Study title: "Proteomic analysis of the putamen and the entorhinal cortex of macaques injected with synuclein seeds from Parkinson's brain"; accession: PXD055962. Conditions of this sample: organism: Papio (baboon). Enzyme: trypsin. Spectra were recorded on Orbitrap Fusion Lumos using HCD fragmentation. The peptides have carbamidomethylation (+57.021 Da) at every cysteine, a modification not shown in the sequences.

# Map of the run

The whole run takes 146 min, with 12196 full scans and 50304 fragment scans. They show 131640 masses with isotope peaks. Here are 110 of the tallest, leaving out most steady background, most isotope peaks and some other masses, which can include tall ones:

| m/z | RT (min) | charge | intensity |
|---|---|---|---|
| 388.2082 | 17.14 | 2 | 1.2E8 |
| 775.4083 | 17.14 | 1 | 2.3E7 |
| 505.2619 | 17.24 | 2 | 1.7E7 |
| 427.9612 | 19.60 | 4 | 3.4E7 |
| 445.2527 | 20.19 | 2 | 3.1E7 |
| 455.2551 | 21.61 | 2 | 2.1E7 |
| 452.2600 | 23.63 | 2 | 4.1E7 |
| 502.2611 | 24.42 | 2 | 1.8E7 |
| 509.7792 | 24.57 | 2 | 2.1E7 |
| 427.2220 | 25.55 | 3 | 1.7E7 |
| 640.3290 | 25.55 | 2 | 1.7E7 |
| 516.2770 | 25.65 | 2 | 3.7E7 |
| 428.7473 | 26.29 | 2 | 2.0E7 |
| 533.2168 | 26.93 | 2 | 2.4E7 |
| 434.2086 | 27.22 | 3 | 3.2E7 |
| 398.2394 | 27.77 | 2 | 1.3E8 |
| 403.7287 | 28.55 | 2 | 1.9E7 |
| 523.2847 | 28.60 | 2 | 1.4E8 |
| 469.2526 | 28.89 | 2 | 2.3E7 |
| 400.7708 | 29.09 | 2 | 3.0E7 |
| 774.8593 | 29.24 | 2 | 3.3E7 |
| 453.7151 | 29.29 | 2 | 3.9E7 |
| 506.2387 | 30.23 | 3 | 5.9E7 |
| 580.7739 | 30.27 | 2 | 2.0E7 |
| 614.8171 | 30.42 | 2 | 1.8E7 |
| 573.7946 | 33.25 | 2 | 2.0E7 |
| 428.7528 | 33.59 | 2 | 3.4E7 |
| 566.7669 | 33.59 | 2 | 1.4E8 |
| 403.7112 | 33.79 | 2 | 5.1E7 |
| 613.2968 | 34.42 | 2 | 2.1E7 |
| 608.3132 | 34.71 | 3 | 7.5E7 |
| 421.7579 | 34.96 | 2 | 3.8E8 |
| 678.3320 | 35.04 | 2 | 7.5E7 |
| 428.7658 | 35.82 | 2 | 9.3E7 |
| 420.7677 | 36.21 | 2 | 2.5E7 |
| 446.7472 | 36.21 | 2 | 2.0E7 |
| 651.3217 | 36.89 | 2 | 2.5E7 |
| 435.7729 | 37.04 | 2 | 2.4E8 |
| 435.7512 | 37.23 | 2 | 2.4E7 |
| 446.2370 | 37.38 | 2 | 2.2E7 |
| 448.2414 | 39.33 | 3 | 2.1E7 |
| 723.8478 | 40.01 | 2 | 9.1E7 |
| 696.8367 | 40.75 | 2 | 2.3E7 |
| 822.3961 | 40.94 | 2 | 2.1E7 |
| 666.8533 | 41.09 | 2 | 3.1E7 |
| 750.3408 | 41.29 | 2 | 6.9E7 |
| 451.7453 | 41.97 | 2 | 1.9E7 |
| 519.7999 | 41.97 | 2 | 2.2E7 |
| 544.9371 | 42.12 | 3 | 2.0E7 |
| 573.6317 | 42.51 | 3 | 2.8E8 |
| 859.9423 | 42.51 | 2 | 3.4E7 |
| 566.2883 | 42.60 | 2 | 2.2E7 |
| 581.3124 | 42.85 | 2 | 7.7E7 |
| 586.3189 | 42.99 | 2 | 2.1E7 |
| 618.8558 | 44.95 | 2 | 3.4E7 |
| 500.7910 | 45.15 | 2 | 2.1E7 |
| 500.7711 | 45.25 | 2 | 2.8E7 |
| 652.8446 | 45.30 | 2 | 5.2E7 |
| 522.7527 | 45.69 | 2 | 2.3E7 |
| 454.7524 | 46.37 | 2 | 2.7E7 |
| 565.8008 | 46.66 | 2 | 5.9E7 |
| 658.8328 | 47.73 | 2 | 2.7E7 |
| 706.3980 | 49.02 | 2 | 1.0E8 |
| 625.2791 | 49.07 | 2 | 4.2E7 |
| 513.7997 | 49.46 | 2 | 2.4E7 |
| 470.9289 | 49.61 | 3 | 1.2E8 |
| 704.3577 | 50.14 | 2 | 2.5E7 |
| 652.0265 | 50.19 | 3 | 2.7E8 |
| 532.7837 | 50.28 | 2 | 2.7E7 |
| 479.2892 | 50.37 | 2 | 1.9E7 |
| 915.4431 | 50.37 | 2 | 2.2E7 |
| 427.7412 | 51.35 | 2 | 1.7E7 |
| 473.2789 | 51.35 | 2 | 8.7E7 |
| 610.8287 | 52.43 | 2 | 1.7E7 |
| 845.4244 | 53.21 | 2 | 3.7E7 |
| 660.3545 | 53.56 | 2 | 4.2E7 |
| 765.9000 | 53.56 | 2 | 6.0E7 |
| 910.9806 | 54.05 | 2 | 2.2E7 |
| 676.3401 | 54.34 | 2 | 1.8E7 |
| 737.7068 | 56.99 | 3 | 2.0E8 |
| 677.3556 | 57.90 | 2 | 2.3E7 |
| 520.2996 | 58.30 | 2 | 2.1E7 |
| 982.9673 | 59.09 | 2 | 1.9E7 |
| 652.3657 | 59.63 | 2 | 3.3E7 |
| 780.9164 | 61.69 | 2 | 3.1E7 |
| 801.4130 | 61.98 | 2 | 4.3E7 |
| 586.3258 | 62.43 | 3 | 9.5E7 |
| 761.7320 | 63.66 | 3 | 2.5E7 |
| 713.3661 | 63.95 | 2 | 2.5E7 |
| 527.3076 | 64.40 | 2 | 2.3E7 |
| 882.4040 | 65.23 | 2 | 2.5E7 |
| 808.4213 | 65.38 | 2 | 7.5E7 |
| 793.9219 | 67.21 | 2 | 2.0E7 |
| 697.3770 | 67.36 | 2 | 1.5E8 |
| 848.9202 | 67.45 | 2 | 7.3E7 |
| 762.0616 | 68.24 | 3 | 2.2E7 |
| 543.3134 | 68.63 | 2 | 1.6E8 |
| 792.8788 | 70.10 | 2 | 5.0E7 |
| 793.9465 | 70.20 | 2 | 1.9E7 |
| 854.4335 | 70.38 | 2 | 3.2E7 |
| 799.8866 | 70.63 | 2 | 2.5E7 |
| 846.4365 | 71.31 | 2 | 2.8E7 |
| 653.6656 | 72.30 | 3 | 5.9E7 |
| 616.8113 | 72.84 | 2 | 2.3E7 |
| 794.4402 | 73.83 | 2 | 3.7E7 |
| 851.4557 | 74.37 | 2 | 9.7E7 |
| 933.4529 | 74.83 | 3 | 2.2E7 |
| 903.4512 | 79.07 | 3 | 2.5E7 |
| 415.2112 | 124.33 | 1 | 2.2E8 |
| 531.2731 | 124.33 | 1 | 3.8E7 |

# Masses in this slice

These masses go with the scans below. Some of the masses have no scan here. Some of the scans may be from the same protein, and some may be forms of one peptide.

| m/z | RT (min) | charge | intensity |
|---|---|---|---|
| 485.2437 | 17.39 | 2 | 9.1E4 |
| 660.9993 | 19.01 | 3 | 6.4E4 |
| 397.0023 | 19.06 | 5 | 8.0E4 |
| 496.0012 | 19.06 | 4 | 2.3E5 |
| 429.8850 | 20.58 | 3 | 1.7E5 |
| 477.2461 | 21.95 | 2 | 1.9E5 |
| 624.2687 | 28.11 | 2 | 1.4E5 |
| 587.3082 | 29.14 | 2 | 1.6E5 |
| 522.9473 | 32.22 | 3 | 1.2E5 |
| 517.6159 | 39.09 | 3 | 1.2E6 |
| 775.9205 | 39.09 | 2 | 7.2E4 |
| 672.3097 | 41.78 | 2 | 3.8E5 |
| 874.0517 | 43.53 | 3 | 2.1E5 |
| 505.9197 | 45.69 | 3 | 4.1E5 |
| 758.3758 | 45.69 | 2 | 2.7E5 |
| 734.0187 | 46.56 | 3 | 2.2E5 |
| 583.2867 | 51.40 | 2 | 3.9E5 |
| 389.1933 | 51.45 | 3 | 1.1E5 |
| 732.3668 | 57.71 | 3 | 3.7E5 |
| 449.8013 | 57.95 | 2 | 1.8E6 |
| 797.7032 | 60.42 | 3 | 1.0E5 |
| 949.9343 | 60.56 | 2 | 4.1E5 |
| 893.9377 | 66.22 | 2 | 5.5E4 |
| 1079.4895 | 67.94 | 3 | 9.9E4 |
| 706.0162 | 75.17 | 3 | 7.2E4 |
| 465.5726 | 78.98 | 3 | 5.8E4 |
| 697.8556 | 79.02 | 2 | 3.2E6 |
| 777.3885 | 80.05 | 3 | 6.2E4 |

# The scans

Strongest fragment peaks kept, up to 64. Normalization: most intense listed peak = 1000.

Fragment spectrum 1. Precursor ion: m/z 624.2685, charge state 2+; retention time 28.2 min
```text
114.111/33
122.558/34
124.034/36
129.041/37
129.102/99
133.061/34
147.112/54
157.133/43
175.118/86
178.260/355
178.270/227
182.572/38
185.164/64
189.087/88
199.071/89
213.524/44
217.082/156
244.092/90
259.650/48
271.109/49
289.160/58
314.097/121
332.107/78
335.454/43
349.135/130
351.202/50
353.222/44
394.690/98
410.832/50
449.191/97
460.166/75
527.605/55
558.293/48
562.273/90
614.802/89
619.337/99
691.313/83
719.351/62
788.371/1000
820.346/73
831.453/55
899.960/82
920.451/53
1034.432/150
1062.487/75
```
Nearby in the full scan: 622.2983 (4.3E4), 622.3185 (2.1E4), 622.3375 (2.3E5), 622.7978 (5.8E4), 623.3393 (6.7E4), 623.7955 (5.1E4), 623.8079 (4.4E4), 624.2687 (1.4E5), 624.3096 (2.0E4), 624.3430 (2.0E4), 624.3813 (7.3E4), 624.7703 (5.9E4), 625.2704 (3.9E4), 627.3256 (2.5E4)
Sequences that fit:
1. DTDQPEICGGR, 99%
Protein: Ankyrin 2 (ANK2, A0A2I3MZ30, Papio anubis)
Peaks accounted for:
y1 175.118
a2 189.087
b2-H2O 199.071
b2 217.082
int(DQ) 244.092
y3 289.160
b3-H2O 314.097
b3 332.107
y7^2 394.690
y4 449.191
b4 460.166
y5 562.273
y6 691.313
y7 788.371

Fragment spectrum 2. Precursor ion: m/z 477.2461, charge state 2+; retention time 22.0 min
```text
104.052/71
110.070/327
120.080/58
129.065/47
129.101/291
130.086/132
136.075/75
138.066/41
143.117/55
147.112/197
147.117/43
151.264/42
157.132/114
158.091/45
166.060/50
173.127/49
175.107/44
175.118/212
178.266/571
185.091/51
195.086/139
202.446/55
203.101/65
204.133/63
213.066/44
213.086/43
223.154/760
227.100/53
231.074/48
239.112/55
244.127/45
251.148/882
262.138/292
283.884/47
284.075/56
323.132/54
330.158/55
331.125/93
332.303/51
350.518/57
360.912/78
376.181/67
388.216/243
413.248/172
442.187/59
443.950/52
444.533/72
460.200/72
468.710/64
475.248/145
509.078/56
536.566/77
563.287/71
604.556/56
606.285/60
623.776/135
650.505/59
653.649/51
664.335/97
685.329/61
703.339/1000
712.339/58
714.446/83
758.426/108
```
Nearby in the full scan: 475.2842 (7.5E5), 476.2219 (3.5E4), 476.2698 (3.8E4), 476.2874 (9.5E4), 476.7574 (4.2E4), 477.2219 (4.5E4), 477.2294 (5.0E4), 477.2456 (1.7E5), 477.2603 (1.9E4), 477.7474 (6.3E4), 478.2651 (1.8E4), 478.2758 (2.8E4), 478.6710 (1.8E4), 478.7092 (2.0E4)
Sequences that fit:
1. HLPMSPSGK, 99%
Protein: Ankyrin 2 (ANK2, A0A2I3MZ30, Papio anubis)
Peaks accounted for:
immonium M 104.052
immonium H 110.070
y1-H2O 129.101
y1-NH3 130.086
y1 147.112
int(SP) 185.091
y2 204.133
a2 223.154
b2 251.148
y4 388.216
y5 475.248
y6 606.285
y7-H2O 685.329
y7 703.339

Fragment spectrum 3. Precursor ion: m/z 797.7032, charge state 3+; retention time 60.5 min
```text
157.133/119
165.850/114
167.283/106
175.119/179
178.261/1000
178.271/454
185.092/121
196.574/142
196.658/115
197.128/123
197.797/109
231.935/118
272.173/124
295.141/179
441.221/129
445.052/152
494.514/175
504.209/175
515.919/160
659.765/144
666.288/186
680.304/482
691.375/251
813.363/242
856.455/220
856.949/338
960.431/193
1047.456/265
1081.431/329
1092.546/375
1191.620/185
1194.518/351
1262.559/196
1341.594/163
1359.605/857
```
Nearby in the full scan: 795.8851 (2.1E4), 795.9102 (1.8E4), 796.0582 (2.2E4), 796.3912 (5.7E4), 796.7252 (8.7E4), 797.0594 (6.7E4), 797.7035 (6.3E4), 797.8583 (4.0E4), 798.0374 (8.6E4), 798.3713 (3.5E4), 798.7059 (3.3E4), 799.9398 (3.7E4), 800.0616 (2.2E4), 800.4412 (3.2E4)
Sequences that fit:
1. QITSPYENVPSQSFFSSEESK, 90%
Protein: Ankyrin 2 (ANK2, A0A2I3MZ30, Papio anubis)
Peaks accounted for:
int(PYEN) 504.209
y6 666.288
y12^2 680.304
y7 813.363
y8 960.431
y9 1047.456
y11 1262.559
y12-H2O 1341.594
y12 1359.605

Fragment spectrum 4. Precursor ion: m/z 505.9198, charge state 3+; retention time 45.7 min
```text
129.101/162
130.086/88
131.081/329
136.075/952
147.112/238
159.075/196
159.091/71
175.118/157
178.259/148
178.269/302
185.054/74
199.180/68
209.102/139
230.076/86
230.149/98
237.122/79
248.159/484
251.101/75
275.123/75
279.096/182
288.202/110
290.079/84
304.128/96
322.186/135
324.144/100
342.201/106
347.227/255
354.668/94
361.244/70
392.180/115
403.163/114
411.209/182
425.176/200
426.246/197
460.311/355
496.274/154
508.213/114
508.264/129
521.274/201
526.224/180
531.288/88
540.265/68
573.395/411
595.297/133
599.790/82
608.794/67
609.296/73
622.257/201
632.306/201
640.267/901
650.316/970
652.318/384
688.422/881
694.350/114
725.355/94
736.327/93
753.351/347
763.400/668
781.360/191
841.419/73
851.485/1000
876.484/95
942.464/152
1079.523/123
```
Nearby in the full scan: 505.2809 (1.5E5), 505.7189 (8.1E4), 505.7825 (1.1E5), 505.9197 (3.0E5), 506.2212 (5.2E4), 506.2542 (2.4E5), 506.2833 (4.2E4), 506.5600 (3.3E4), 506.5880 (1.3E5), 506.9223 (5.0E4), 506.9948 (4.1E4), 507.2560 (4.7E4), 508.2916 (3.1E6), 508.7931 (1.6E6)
Sequences that fit:
1. HATDTNLIECLTK, 99%
Protein: Ankyrin 2 (ANK2, A0A2I3MZ30, Papio anubis)
Peaks accounted for:
y1-H2O 129.101
y1-NH3 130.086
y1 147.112
b2 209.102
y2-H2O 230.149
y2 248.159
y3 361.244
int(IEC) 403.163
b4 425.176
b5-H2O 508.213
y4 521.274
b5 526.224
y10-NH3^2 595.297
b6-H2O 622.257
y5-H2O 632.306
b6 640.267
y5 650.316
a7 725.355
b7-NH3 736.327
b7 753.351
y6 763.400
y7 876.484
Probably mixed in: GTYDILVTK/2 at m/z 505.28, with b2 159.075, y3 347.227, y4 460.311, y5 573.395, y6 688.422, y7 851.485

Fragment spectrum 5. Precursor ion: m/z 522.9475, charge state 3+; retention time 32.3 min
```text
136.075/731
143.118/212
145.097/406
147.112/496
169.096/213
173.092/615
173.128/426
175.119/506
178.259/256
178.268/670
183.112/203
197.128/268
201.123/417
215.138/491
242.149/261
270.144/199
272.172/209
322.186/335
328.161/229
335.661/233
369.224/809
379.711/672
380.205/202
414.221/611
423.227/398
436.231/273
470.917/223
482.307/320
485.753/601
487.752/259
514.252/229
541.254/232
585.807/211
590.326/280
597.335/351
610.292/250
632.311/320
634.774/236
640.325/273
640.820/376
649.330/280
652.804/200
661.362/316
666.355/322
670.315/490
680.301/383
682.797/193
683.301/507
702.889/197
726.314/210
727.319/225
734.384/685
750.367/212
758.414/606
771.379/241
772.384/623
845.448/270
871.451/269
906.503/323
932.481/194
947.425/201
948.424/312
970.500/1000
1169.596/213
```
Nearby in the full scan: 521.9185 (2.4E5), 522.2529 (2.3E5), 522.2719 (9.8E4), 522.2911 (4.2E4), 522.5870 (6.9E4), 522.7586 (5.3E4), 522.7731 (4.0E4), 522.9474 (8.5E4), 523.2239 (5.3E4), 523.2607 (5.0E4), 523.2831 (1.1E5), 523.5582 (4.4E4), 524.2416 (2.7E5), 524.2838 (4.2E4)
Sequences that fit:
1. VGLQAQPM(ox)HTELVK, 90%
Protein: Ankyrin 2 (ANK2, A0A2I3MZ30, Papio anubis)
Peaks accounted for:
y1 147.112
y12^3 470.917
y8^2 485.753
b6 597.335
y11-H2O^2 640.325
y11-NH3^2 640.820
y11^2 649.330
y13^2 734.384
y8-CH4SO 906.503
y8 970.500
y10 1169.596

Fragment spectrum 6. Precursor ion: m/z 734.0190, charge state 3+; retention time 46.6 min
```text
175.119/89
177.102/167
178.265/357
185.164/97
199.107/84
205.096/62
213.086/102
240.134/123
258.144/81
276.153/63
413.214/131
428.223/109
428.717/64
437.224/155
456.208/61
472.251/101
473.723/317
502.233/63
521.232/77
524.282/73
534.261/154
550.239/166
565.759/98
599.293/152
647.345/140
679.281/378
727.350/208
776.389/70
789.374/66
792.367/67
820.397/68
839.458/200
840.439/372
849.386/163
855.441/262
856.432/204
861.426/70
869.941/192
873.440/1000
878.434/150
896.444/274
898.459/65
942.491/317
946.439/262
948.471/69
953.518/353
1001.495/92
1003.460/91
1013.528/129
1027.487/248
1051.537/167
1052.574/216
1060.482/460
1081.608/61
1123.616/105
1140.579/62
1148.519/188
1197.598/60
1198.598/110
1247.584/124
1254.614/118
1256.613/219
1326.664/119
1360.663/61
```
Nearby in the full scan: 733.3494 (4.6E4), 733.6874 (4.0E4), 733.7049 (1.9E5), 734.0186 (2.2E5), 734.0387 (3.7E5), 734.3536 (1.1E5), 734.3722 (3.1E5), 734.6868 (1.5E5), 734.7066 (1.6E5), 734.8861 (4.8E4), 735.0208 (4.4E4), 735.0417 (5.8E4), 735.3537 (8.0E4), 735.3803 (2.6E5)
Sequences that fit:
1. TAIHTAATEMLGGPGIESQCR, 99%
Protein: Hydroxysteroid dehydrogenase-like protein 2 (HSDL2, A0A096P0V4, Papio anubis)
Peaks accounted for:
y1 175.119
y8^2 473.723
y9^2 502.233
b5 524.282
y4 550.239
y5 679.281
y6 792.367
y7 849.386
b9-H2O 878.434
b9 896.444
y8 946.439
y9 1003.460
b10 1027.487
y10 1060.482
b11 1140.579
b12 1197.598
b13 1254.614
Probably mixed in: VGVKPVGSDPDFQPELSGAGSR/3 at m/z 733.71, with y6 534.261, y7 647.345, y8 776.389, b9 839.458, y9 873.440, y10 1001.495, b11 1051.537, b13 1326.664

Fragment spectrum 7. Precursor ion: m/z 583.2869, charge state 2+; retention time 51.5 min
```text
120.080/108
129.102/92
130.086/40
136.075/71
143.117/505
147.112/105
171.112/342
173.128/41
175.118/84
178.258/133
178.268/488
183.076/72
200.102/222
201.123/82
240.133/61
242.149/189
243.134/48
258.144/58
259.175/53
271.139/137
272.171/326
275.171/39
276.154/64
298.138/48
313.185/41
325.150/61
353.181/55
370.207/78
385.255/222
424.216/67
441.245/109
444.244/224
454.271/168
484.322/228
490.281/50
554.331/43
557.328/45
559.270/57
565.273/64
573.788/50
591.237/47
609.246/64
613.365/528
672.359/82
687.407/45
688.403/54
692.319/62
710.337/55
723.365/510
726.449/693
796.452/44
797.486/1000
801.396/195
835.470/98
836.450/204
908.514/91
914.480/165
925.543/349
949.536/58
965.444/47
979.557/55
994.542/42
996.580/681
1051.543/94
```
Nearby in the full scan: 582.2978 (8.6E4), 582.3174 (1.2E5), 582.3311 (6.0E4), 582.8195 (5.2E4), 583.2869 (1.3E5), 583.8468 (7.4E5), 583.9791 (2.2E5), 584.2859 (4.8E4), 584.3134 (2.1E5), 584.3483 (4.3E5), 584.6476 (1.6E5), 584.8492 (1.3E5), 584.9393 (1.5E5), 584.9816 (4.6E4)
Sequences that fit:
1. LANAAGFNMEK, 90%
Protein: Purine nucleoside phosphorylase LACC1 (LACC1, A0A8I5N9U7, Papio anubis)
Peaks accounted for:
immonium F 120.080
y1-H2O 129.102
y1-NH3 130.086
y1 147.112
y2-H2O 258.144
y2 276.154
b4-NH3 353.181
b4 370.207
b5-NH3 424.216
b5 441.245
Probably mixed in: AVAQALEVIPR/2 at m/z 583.85, with b2 171.112, y1 175.118, b3 242.149, y2 272.171, y3 385.255, y4 484.322, b6 554.331, y5 613.365, y6 726.449, y7 797.486, y8 925.543, y9 996.580

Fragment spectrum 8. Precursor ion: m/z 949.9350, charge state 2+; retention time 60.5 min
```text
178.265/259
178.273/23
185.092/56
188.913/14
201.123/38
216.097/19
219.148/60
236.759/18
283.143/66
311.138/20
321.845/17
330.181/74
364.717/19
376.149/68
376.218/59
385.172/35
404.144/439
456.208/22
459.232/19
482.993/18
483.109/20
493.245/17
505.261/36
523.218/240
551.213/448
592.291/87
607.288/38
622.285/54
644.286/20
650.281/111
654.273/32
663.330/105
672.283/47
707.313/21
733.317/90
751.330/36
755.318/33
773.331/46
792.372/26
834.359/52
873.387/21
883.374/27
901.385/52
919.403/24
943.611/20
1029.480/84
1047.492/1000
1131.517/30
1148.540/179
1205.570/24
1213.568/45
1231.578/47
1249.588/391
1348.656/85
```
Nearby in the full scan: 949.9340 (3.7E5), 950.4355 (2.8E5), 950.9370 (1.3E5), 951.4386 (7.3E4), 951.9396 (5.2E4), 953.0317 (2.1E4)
Sequences that fit:
1. (pyro)-QEYFVTTPGTEASETQK, 99%
Protein: Ankyrin 2 (ANK2, A0A2I3MZ30, Papio anubis)
Peaks accounted for:
int(VT) 201.123
int(YF-CO) 283.143
int(YF) 311.138
a3 376.149
y3 376.218
int(PGTE) 385.172
b3 404.144
int(PGTEA) 456.208
y4 505.261
a4 523.218
b4 551.213
y5 592.291
a5 622.285
b5 650.281
y6 663.330
b6-H2O 733.317
b6 751.330
y7 792.372
b7-H2O 834.359
y10-H2O 1029.480
y10 1047.492
y11-NH3 1131.517
y11 1148.540
y12-H2O 1231.578
y12 1249.588
y13 1348.656

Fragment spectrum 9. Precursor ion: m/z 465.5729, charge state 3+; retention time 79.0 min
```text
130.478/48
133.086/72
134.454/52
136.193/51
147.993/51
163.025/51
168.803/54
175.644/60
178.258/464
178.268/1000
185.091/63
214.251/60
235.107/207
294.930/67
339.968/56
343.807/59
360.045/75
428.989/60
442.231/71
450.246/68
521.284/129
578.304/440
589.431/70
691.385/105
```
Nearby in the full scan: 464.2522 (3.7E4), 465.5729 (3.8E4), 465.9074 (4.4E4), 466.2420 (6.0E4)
Sequences that fit:
1. DFSPSGILGAFQR, 90%
Protein: ATP synthase F(0) complex subunit f, mitochondrial (A0A2I3LL07, Papio anubis)
Peaks accounted for:
a2 235.107
y3 450.246
y4 521.284
y5 578.304
y6 691.385

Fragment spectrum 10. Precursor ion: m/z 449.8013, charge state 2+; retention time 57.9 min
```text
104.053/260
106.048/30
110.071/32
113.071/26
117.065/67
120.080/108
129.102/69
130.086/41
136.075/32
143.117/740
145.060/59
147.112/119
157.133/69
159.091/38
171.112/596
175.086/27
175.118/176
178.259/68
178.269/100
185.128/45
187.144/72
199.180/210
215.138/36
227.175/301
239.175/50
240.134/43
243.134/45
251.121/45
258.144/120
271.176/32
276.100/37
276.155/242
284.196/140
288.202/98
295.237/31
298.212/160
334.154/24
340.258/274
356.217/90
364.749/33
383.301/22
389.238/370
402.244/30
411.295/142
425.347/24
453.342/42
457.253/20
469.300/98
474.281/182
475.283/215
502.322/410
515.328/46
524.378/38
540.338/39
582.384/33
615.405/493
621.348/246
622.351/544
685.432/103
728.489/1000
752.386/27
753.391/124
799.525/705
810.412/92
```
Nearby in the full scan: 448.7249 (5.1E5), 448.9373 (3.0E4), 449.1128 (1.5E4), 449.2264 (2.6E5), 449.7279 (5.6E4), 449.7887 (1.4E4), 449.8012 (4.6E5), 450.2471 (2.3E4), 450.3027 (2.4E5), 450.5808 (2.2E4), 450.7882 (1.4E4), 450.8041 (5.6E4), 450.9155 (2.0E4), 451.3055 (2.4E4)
Sequences that fit:
1. VALLLLEK, 99%
Protein: Ankyrin 2 (ANK2, A0A2I3MZ30, Papio anubis)
Peaks accounted for:
y1-H2O 129.102
y1-NH3 130.086
a2 143.117
y1 147.112
int(AL-CO) 157.133
b2 171.112
int(AL) 185.128
int(LL-CO) 199.180
int(LE-CO) 215.138
int(LL) 227.175
int(LE) 243.134
y2-H2O 258.144
y2 276.155
b3 284.196
int(ALL) 298.212
int(LLL) 340.258
int(LLE) 356.217
y6^2 364.749
y3 389.238
int(ALLL) 411.295
int(LLLL) 453.342
int(LLLE) 469.300
y4 502.322
y5 615.405
y6 728.489
y7 799.525
Probably mixed in: SGMFWLR/2 at m/z 448.72, with b2 145.060, y1 175.118, b3 276.100, y2 288.202, y3 474.281, y4 621.348, y5 752.386

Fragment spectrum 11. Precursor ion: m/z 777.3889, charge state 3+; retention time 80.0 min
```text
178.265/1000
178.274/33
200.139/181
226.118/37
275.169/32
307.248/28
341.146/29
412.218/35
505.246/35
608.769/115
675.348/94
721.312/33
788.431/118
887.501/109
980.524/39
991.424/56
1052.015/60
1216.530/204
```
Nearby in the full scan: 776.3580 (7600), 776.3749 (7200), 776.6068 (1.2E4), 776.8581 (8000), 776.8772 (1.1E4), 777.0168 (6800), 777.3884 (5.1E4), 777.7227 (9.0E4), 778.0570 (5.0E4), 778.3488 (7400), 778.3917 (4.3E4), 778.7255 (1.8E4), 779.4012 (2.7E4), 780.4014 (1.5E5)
Sequences that fit:
1. NIPPYFVALVPQDEELDDQK, 60%
2. anything else, 40%
Protein: X-ray repair cross-complementing protein 6 (XRCC6, A0A096NKB5, Papio anubis), if the peptide is right
Peaks accounted for:
a2 200.139
y2 275.169
int(PQD) 341.146
int(PPYF) 505.246
y10^2 608.769
int(PPYFVA) 675.348
y8 991.424
y18^2 1052.015
y10 1216.530

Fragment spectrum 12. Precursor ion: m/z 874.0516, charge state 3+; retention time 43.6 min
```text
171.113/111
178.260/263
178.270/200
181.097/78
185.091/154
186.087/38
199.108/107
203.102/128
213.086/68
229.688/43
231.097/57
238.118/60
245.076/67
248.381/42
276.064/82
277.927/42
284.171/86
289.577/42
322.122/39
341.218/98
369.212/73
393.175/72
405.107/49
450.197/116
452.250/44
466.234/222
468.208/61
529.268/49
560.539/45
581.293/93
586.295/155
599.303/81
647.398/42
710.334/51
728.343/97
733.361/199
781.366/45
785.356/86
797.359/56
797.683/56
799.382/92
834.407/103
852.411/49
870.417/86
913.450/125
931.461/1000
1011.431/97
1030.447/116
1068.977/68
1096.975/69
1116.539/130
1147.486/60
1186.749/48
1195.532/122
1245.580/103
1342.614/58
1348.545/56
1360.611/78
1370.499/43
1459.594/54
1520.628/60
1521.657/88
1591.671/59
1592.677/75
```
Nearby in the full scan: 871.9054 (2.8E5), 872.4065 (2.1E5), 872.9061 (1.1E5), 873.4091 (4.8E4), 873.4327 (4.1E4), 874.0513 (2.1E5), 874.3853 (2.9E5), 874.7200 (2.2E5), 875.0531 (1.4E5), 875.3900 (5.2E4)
Sequences that fit:
1. ETPTGLTEEAACDEGQPTFGSSAHK, 98%
Protein: Ankyrin 2 (ANK2, A0A2I3MZ30, Papio anubis)
Peaks accounted for:
int(GL) 171.113
int(TP-H2O) 181.097
int(GQ) 186.087
int(TP) 199.108
a2 203.102
b2-H2O 213.086
b2 231.097
int(DE) 245.076
int(CD) 276.064
y2 284.171
int(PTGL) 369.212
int(TFGS) 393.175
int(CDE) 405.107
y9^2 466.234
b5-H2O 468.208
y5 529.268
b6-H2O 581.293
y6 586.295
b6 599.303
y7 733.361
y23^3 797.359
y8 834.407
y9-H2O 913.450
y9 931.461
y19^2 1011.431
y11 1116.539
y23^2 1195.532
y12 1245.580
y13 1360.611
y14 1520.628
y15 1591.671
y15 isotope 1592.677

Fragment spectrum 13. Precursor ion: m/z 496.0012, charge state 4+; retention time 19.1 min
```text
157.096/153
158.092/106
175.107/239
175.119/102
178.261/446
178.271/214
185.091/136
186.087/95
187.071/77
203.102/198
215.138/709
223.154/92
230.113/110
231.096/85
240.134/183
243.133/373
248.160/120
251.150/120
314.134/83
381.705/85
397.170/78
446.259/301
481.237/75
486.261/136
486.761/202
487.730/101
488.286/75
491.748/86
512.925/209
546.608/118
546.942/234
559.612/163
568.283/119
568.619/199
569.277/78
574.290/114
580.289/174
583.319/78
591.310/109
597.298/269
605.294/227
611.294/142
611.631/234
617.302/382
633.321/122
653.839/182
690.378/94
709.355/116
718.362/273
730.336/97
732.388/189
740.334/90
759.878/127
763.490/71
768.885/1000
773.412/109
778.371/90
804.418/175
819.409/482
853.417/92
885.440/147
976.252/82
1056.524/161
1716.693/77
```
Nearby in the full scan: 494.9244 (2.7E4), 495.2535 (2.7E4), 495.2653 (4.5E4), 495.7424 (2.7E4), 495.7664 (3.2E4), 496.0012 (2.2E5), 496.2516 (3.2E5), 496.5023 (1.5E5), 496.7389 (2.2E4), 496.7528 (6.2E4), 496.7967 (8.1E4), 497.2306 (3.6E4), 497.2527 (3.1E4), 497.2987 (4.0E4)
Sequences that fit:
1. IETTTEIHSEKEHPTTK, 99%
Protein: Ankyrin 2 (ANK2, A0A2I3MZ30, Papio anubis)
Peaks accounted for:
y3^2 175.107
int(TT-H2O) 185.091
int(TT) 203.102
a2 215.138
int(IH-CO) 223.154
int(ET) 231.096
b2 243.133
y2 248.160
int(IH) 251.150
y4 446.259
int(TEIH) 481.237
precursor-NH3^4 491.748
y13^3 512.925
y14^3 546.608
y15^3 580.289
y5 583.319
y10^2 597.298
y11^2 653.839
y12-H2O^2 709.355
y12^2 718.362
y13-H2O^2 759.878
y13^2 768.885
y14^2 819.409
y9 1056.524

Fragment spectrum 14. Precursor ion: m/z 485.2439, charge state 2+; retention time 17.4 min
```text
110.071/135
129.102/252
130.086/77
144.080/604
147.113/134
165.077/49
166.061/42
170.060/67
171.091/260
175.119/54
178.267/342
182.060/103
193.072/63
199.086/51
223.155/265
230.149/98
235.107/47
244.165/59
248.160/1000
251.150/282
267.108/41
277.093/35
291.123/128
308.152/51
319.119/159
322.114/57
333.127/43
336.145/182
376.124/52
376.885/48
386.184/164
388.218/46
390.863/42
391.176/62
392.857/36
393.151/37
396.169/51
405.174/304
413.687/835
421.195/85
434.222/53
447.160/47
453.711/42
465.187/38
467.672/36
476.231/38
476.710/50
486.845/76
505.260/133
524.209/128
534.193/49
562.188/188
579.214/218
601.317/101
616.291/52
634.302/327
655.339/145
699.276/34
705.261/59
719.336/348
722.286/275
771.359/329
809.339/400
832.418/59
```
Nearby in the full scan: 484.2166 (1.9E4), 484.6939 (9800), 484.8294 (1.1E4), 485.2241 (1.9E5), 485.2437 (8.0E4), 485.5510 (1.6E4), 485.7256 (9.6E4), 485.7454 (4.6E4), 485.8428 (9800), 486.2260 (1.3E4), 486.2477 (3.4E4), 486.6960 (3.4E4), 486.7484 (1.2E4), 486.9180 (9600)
Relative to scan 2, the neutral mass is about 16.00 Da heavier. Shared peaks include scan 2's b2, y1 and y4. Moved by the same mass: scan 2's y7 to 719.336.
Sequences that fit:
1. HLPM(ox)SPSGK, 90%
Protein: Ankyrin 2 (ANK2, A0A2I3MZ30, Papio anubis)
Peaks accounted for:
immonium H 110.071
y1-H2O 129.102
y1-NH3 130.086
y1 147.113
a2 223.155
b2 251.150
y4 388.218
y7-CH4SO 655.339
y7 719.336
y8 832.418

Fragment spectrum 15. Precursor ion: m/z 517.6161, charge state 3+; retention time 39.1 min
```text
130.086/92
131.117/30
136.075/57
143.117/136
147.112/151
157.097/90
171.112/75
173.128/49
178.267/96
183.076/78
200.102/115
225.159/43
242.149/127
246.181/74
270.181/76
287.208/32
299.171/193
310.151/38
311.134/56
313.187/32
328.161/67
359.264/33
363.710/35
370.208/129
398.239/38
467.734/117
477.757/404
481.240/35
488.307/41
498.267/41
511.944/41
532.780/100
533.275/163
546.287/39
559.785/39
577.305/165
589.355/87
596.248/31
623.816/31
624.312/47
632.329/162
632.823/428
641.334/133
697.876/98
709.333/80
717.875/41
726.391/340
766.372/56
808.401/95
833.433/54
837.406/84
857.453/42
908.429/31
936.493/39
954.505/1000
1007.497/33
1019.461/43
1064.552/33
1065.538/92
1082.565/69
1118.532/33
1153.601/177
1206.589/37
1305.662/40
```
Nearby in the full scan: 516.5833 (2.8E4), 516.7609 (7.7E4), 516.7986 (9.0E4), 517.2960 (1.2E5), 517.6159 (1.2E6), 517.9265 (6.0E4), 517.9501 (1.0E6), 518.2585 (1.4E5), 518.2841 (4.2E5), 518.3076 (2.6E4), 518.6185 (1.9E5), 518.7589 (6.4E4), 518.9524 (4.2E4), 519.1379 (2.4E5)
Against scan 5, this peptide measures about 15.99 Da lighter. Shared peaks include that scan's y1. Moved by the same mass, divided by the ion's charge: that scan's y8 to 954.505, y8^2 to 477.757, y10 to 1153.601, y11^2 to 641.334, y13^2 to 726.391.
Sequences that fit:
1. VGLQAQPMHTELVK, 99%
Protein: Ankyrin 2 (ANK2, A0A2I3MZ30, Papio anubis)
Peaks accounted for:
y1-NH3 130.086
int(GL-CO) 143.117
y1 147.112
b2 157.097
int(GL) 171.112
int(QA) 200.102
int(LQ) 242.149
y2 246.181
b3 270.181
int(GLQ) 299.171
int(LQA) 313.187
int(QAQ) 328.161
y3 359.264
y6^2 363.710
int(GLQA) 370.208
b4 398.239
y8^2 477.757
int(HTEL) 481.240
y4 488.307
precursor-NH3^3 511.944
y9-H2O^2 532.780
y9-NH3^2 533.275
y10^2 577.305
y5 589.355
int(PMHTE) 596.248
y11-H2O^2 632.329
y11-NH3^2 632.823
y11^2 641.334
y12^2 697.876
int(PMHTEL) 709.333
y13-NH3^2 717.875
y13^2 726.391
b8-NH3 808.401
y7 857.453
y8-H2O 936.493
y8 954.505
y9-H2O 1064.552
y9-NH3 1065.538
y9 1082.565
y10 1153.601
b12 1305.662

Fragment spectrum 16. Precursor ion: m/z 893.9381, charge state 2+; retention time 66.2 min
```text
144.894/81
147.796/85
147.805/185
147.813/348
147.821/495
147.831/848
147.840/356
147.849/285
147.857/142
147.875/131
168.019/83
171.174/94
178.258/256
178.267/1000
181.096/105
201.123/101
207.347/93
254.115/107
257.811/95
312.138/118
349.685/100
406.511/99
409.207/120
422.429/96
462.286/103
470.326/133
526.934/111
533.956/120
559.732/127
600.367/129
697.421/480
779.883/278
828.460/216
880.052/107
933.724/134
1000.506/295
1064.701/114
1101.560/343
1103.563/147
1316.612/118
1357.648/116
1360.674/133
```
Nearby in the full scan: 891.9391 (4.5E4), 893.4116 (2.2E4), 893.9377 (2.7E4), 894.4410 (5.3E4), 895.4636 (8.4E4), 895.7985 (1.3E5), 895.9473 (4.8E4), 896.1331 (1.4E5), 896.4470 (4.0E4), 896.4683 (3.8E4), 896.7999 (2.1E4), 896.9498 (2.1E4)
Sequences that fit:
1. DLPTMQTGDMPPLSGVK, 90%
Protein: Ankyrin 2 (ANK2, A0A2I3MZ30, Papio anubis)
Peaks accounted for:
a2 201.123
b4-H2O 409.207
y6 600.367
y7 697.421
y15^2 779.883
y8 828.460
y10 1000.506
y11 1101.560
y13 1360.674

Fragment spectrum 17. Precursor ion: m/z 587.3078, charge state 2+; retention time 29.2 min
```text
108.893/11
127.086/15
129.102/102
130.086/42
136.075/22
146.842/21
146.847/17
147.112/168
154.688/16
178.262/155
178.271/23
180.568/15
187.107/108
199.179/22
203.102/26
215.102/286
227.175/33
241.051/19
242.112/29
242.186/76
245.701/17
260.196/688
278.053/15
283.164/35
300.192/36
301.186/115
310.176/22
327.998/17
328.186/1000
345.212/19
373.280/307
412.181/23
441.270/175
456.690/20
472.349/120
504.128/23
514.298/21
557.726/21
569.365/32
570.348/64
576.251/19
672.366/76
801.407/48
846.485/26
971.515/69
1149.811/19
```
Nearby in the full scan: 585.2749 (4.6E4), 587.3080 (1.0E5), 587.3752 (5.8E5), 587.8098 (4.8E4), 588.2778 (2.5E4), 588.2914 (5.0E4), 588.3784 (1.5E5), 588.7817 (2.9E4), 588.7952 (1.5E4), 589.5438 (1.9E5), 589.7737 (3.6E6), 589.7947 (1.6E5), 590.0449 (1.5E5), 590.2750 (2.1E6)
Sequences that fit:
1. TTGLEASGGVPGK, 99%
Protein: Copine-5 (CPNE5, A0A096NHT0, Papio anubis)
Peaks accounted for:
y1-H2O 129.102
y1-NH3 130.086
y1 147.112
y2-NH3 187.107
b2 203.102
b3-H2O 242.112
y3 301.186
y6 514.298
y8 672.366
y9 801.407
y11 971.515

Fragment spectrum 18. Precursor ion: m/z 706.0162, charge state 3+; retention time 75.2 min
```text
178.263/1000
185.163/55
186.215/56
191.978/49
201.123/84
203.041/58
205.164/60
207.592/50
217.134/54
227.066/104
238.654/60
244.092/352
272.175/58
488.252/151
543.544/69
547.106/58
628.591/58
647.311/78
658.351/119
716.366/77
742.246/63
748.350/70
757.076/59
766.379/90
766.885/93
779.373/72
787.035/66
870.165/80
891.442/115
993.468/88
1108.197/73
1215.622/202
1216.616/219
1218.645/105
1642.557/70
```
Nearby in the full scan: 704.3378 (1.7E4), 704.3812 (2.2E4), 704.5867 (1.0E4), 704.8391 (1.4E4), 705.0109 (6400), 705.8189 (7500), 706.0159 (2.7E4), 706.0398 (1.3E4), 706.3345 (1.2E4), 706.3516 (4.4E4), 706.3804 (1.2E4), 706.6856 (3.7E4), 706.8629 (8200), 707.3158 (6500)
Sequences that fit:
1. DQIDITTNPVQMLHEFSK, 90%
Protein: ADAM metallopeptidase domain 23 (ADAM23, A0A2I3N9Z0, Papio anubis)
Peaks accounted for:
b2-NH3 227.066
b2 244.092
y5 647.311
y13^2 766.379
y13^2 isotope 766.885
y7 891.442
y10 1215.622
y10 isotope 1216.616

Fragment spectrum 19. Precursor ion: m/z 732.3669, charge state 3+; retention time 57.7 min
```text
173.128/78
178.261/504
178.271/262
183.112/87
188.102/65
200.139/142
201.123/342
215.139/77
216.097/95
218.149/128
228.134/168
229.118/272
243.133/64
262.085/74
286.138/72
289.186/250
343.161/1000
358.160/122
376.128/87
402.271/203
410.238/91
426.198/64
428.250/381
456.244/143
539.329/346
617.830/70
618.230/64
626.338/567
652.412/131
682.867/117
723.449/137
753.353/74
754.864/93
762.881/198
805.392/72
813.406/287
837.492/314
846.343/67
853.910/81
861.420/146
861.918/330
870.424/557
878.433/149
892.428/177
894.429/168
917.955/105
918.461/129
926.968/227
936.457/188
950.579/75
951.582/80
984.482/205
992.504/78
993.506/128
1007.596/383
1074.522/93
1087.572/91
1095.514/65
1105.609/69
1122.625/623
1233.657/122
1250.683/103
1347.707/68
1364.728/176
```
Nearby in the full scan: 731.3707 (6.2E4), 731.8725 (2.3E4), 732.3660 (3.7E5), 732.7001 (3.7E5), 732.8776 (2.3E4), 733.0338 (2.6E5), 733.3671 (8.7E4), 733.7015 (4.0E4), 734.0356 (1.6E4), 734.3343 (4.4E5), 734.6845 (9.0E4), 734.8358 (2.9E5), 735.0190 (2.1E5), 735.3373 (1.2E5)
Sequences that fit:
1. GGIDINTCNQN(deam)GLNALHLAAK, 99%
Protein: Ankyrin 2 (ANK2, A0A2I3MZ30, Papio anubis)
Peaks accounted for:
int(NT-CO) 188.102
a3 200.139
y2-NH3 201.123
int(NT) 216.097
y2 218.149
b3 228.134
int(ID) 229.118
int(TC) 262.085
int(GID) 286.138
y3 289.186
b4 343.161
int(NTC) 376.128
y4 402.271
a5 428.250
b5 456.244
y5 539.329
y6 652.412
y13^2 682.867
y7 723.449
y14^2 762.881
y15^2 813.406
y8 837.492
y16-H2O^2 861.420
y16-NH3^2 861.918
y16^2 870.424
y17-H2O^2 917.955
y17-NH3^2 918.461
y17^2 926.968
y9 950.579
y9 isotope 951.582
y18^2 984.482
y10 1007.596
y11 1122.625
y12-NH3 1233.657
y12 1250.683
y13-NH3 1347.707
y13 1364.728

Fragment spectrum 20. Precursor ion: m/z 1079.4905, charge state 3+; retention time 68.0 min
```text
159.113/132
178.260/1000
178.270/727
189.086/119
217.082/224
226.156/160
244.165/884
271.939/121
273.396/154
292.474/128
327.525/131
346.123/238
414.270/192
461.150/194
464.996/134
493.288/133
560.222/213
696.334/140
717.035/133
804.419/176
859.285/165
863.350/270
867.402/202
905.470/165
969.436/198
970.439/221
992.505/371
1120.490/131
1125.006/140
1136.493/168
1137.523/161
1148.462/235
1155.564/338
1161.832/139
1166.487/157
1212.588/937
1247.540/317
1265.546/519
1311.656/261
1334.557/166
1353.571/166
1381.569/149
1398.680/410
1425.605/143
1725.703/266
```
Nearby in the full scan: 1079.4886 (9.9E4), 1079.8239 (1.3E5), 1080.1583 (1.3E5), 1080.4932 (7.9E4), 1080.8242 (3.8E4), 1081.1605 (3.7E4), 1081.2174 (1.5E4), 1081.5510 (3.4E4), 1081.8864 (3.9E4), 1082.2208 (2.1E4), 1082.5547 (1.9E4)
Sequences that fit:
1. ESETCDHPPIVSEEDISVGYSTFQDGIPK, 99%
Protein: Ankyrin 2 (ANK2, A0A2I3MZ30, Papio anubis)
Peaks accounted for:
a2 189.086
b2 217.082
y2-H2O 226.156
y2 244.165
b3 346.123
y4 414.270
int(SEED) 461.150
y7 804.419
b7 859.285
b15^2 863.350
y8 905.470
y9 992.505
b10-H2O 1148.462
y10 1155.564
b10 1166.487
y11 1212.588
b11-H2O 1247.540
b11 1265.546
y12 1311.656
b12-H2O 1334.557
y13 1398.680
b15 1725.703

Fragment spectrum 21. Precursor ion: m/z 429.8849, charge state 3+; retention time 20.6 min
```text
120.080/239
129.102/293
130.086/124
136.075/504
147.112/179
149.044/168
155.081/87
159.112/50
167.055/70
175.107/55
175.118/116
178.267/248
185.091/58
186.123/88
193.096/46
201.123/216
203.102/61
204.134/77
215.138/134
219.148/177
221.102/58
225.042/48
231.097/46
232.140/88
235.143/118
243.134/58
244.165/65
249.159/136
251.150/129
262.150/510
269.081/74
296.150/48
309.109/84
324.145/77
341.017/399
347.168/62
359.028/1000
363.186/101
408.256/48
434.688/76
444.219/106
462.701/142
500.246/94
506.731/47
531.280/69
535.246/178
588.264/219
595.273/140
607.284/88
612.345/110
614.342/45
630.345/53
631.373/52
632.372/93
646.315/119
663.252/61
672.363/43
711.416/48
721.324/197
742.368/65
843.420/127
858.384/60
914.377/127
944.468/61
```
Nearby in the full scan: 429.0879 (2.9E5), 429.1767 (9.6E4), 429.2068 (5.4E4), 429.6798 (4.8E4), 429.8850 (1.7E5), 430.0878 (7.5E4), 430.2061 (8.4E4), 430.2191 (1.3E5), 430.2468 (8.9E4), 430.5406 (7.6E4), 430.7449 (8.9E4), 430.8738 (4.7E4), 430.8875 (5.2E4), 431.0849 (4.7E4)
Sequences that fit:
1. IETTTEIHSEK, 90%
Protein: Ankyrin 2 (ANK2, A0A2I3MZ30, Papio anubis)
Peaks accounted for:
y1-H2O 129.102
y1-NH3 130.086
y1 147.112
a2 215.138
b2 243.134
y3 363.186
y4 500.246
y6 742.368
y7 843.420
y8 944.468

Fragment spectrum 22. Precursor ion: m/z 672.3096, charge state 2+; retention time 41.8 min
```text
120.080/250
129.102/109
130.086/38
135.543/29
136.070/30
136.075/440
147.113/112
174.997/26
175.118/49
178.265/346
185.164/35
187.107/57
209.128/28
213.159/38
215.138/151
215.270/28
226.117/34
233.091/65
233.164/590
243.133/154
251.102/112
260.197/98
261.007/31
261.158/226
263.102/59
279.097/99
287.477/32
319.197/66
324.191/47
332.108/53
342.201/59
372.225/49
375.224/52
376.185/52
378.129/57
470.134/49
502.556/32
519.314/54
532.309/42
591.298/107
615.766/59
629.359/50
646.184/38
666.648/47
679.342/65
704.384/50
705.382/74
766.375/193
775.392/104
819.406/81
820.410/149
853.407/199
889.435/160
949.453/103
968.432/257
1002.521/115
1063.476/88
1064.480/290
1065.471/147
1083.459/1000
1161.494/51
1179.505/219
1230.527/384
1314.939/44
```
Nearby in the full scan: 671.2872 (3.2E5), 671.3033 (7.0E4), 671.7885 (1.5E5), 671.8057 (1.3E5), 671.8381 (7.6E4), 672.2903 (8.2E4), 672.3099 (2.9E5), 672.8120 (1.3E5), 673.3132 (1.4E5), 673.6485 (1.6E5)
Sequences that fit:
1. IFDDSSCSLTAK, 99%
Protein: Choline transporter-like protein 2 (SLC44A2, A0A0A0MUD5, Papio anubis)
Peaks accounted for:
immonium F 120.080
y1-H2O 129.102
y1-NH3 130.086
y1 147.113
int(LT) 215.138
a2 233.164
b2 261.158
int(FD) 263.102
y3 319.197
b3 376.185
int(FDD) 378.129
y5 519.314
y11^2 615.766
y6 679.342
y7 766.375
y8 853.407
y9 968.432
y10 1083.459
b11-H2O 1179.505
y11 1230.527
Probably mixed in: YDDEDISEDIK/2 at m/z 671.29, with y2 260.197, b2 279.097, y3 375.224, y5 591.298, y6 704.384, y7 819.406, y9 1063.476

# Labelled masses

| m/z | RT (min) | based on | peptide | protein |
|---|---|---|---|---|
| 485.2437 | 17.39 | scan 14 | HLPM(ox)SPSGK | ANK2 |
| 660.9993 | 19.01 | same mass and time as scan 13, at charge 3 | IETTTEIHSEKEHPTTK | ANK2 |
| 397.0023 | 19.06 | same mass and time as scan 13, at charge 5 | IETTTEIHSEKEHPTTK | ANK2 |
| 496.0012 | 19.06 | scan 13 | IETTTEIHSEKEHPTTK | ANK2 |
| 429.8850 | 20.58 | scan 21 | IETTTEIHSEK | ANK2 |
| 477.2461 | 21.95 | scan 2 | HLPMSPSGK | ANK2 |
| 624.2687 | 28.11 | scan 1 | DTDQPEICGGR | ANK2 |
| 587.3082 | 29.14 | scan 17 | TTGLEASGGVPGK | CPNE5 |
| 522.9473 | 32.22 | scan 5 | VGLQAQPM(ox)HTELVK | ANK2 |
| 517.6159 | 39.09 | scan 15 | VGLQAQPMHTELVK | ANK2 |
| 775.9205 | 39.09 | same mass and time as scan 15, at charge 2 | VGLQAQPMHTELVK | ANK2 |
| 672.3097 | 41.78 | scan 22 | IFDDSSCSLTAK | SLC44A2 |
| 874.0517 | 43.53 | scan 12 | ETPTGLTEEAACDEGQPTFGSSAHK | ANK2 |
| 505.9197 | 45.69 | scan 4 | HATDTNLIECLTK | ANK2 |
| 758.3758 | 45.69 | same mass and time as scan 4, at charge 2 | HATDTNLIECLTK | ANK2 |
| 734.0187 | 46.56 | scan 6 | TAIHTAATEMLGGPGIESQCR | HSDL2 |
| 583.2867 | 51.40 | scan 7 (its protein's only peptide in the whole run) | LANAAGFNMEK | LACC1 (rests on one peptide) |
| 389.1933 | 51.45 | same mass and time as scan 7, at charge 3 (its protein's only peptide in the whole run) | LANAAGFNMEK | LACC1 (rests on one peptide) |
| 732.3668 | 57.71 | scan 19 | GGIDINTCNQN(deam)GLNALHLAAK | ANK2 |
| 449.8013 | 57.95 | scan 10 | VALLLLEK | ANK2 |
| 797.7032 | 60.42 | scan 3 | QITSPYENVPSQSFFSSEESK | ANK2 |
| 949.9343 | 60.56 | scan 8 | (pyro)-QEYFVTTPGTEASETQK | ANK2 |
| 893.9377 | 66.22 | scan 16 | DLPTMQTGDMPPLSGVK | ANK2 |
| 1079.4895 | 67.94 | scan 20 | ESETCDHPPIVSEEDISVGYSTFQDGIPK | ANK2 |
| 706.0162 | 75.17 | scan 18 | DQIDITTNPVQMLHEFSK | ADAM23 |
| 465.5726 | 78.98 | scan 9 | DFSPSGILGAFQR | ATP synthase F(0) complex subunit f, mitochondrial (A0A2I3LL07) |
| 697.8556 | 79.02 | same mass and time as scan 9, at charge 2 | DFSPSGILGAFQR | ATP synthase F(0) complex subunit f, mitochondrial (A0A2I3LL07) |
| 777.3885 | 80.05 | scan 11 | NIPPYFVALVPQDEELDDQK (uncertain) | XRCC6, if the peptide is right |

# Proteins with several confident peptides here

- Scans 1, 2, 3, 4, 5, 8, 10, 12, 13, 14, 15, 16, 19, 20 and 21: 13 peptides of Ankyrin 2 (ANK2, A0A2I3MZ30, Papio anubis). These scans cover residues 68-88, 626-633, 1221-1234, 1968-1976, 2275-2291, 2346-2370, 2773-2783, 2931-2951, 3232-3248, 3635-3647, 3710-3738 and 3778-3794 of its 4144 residues.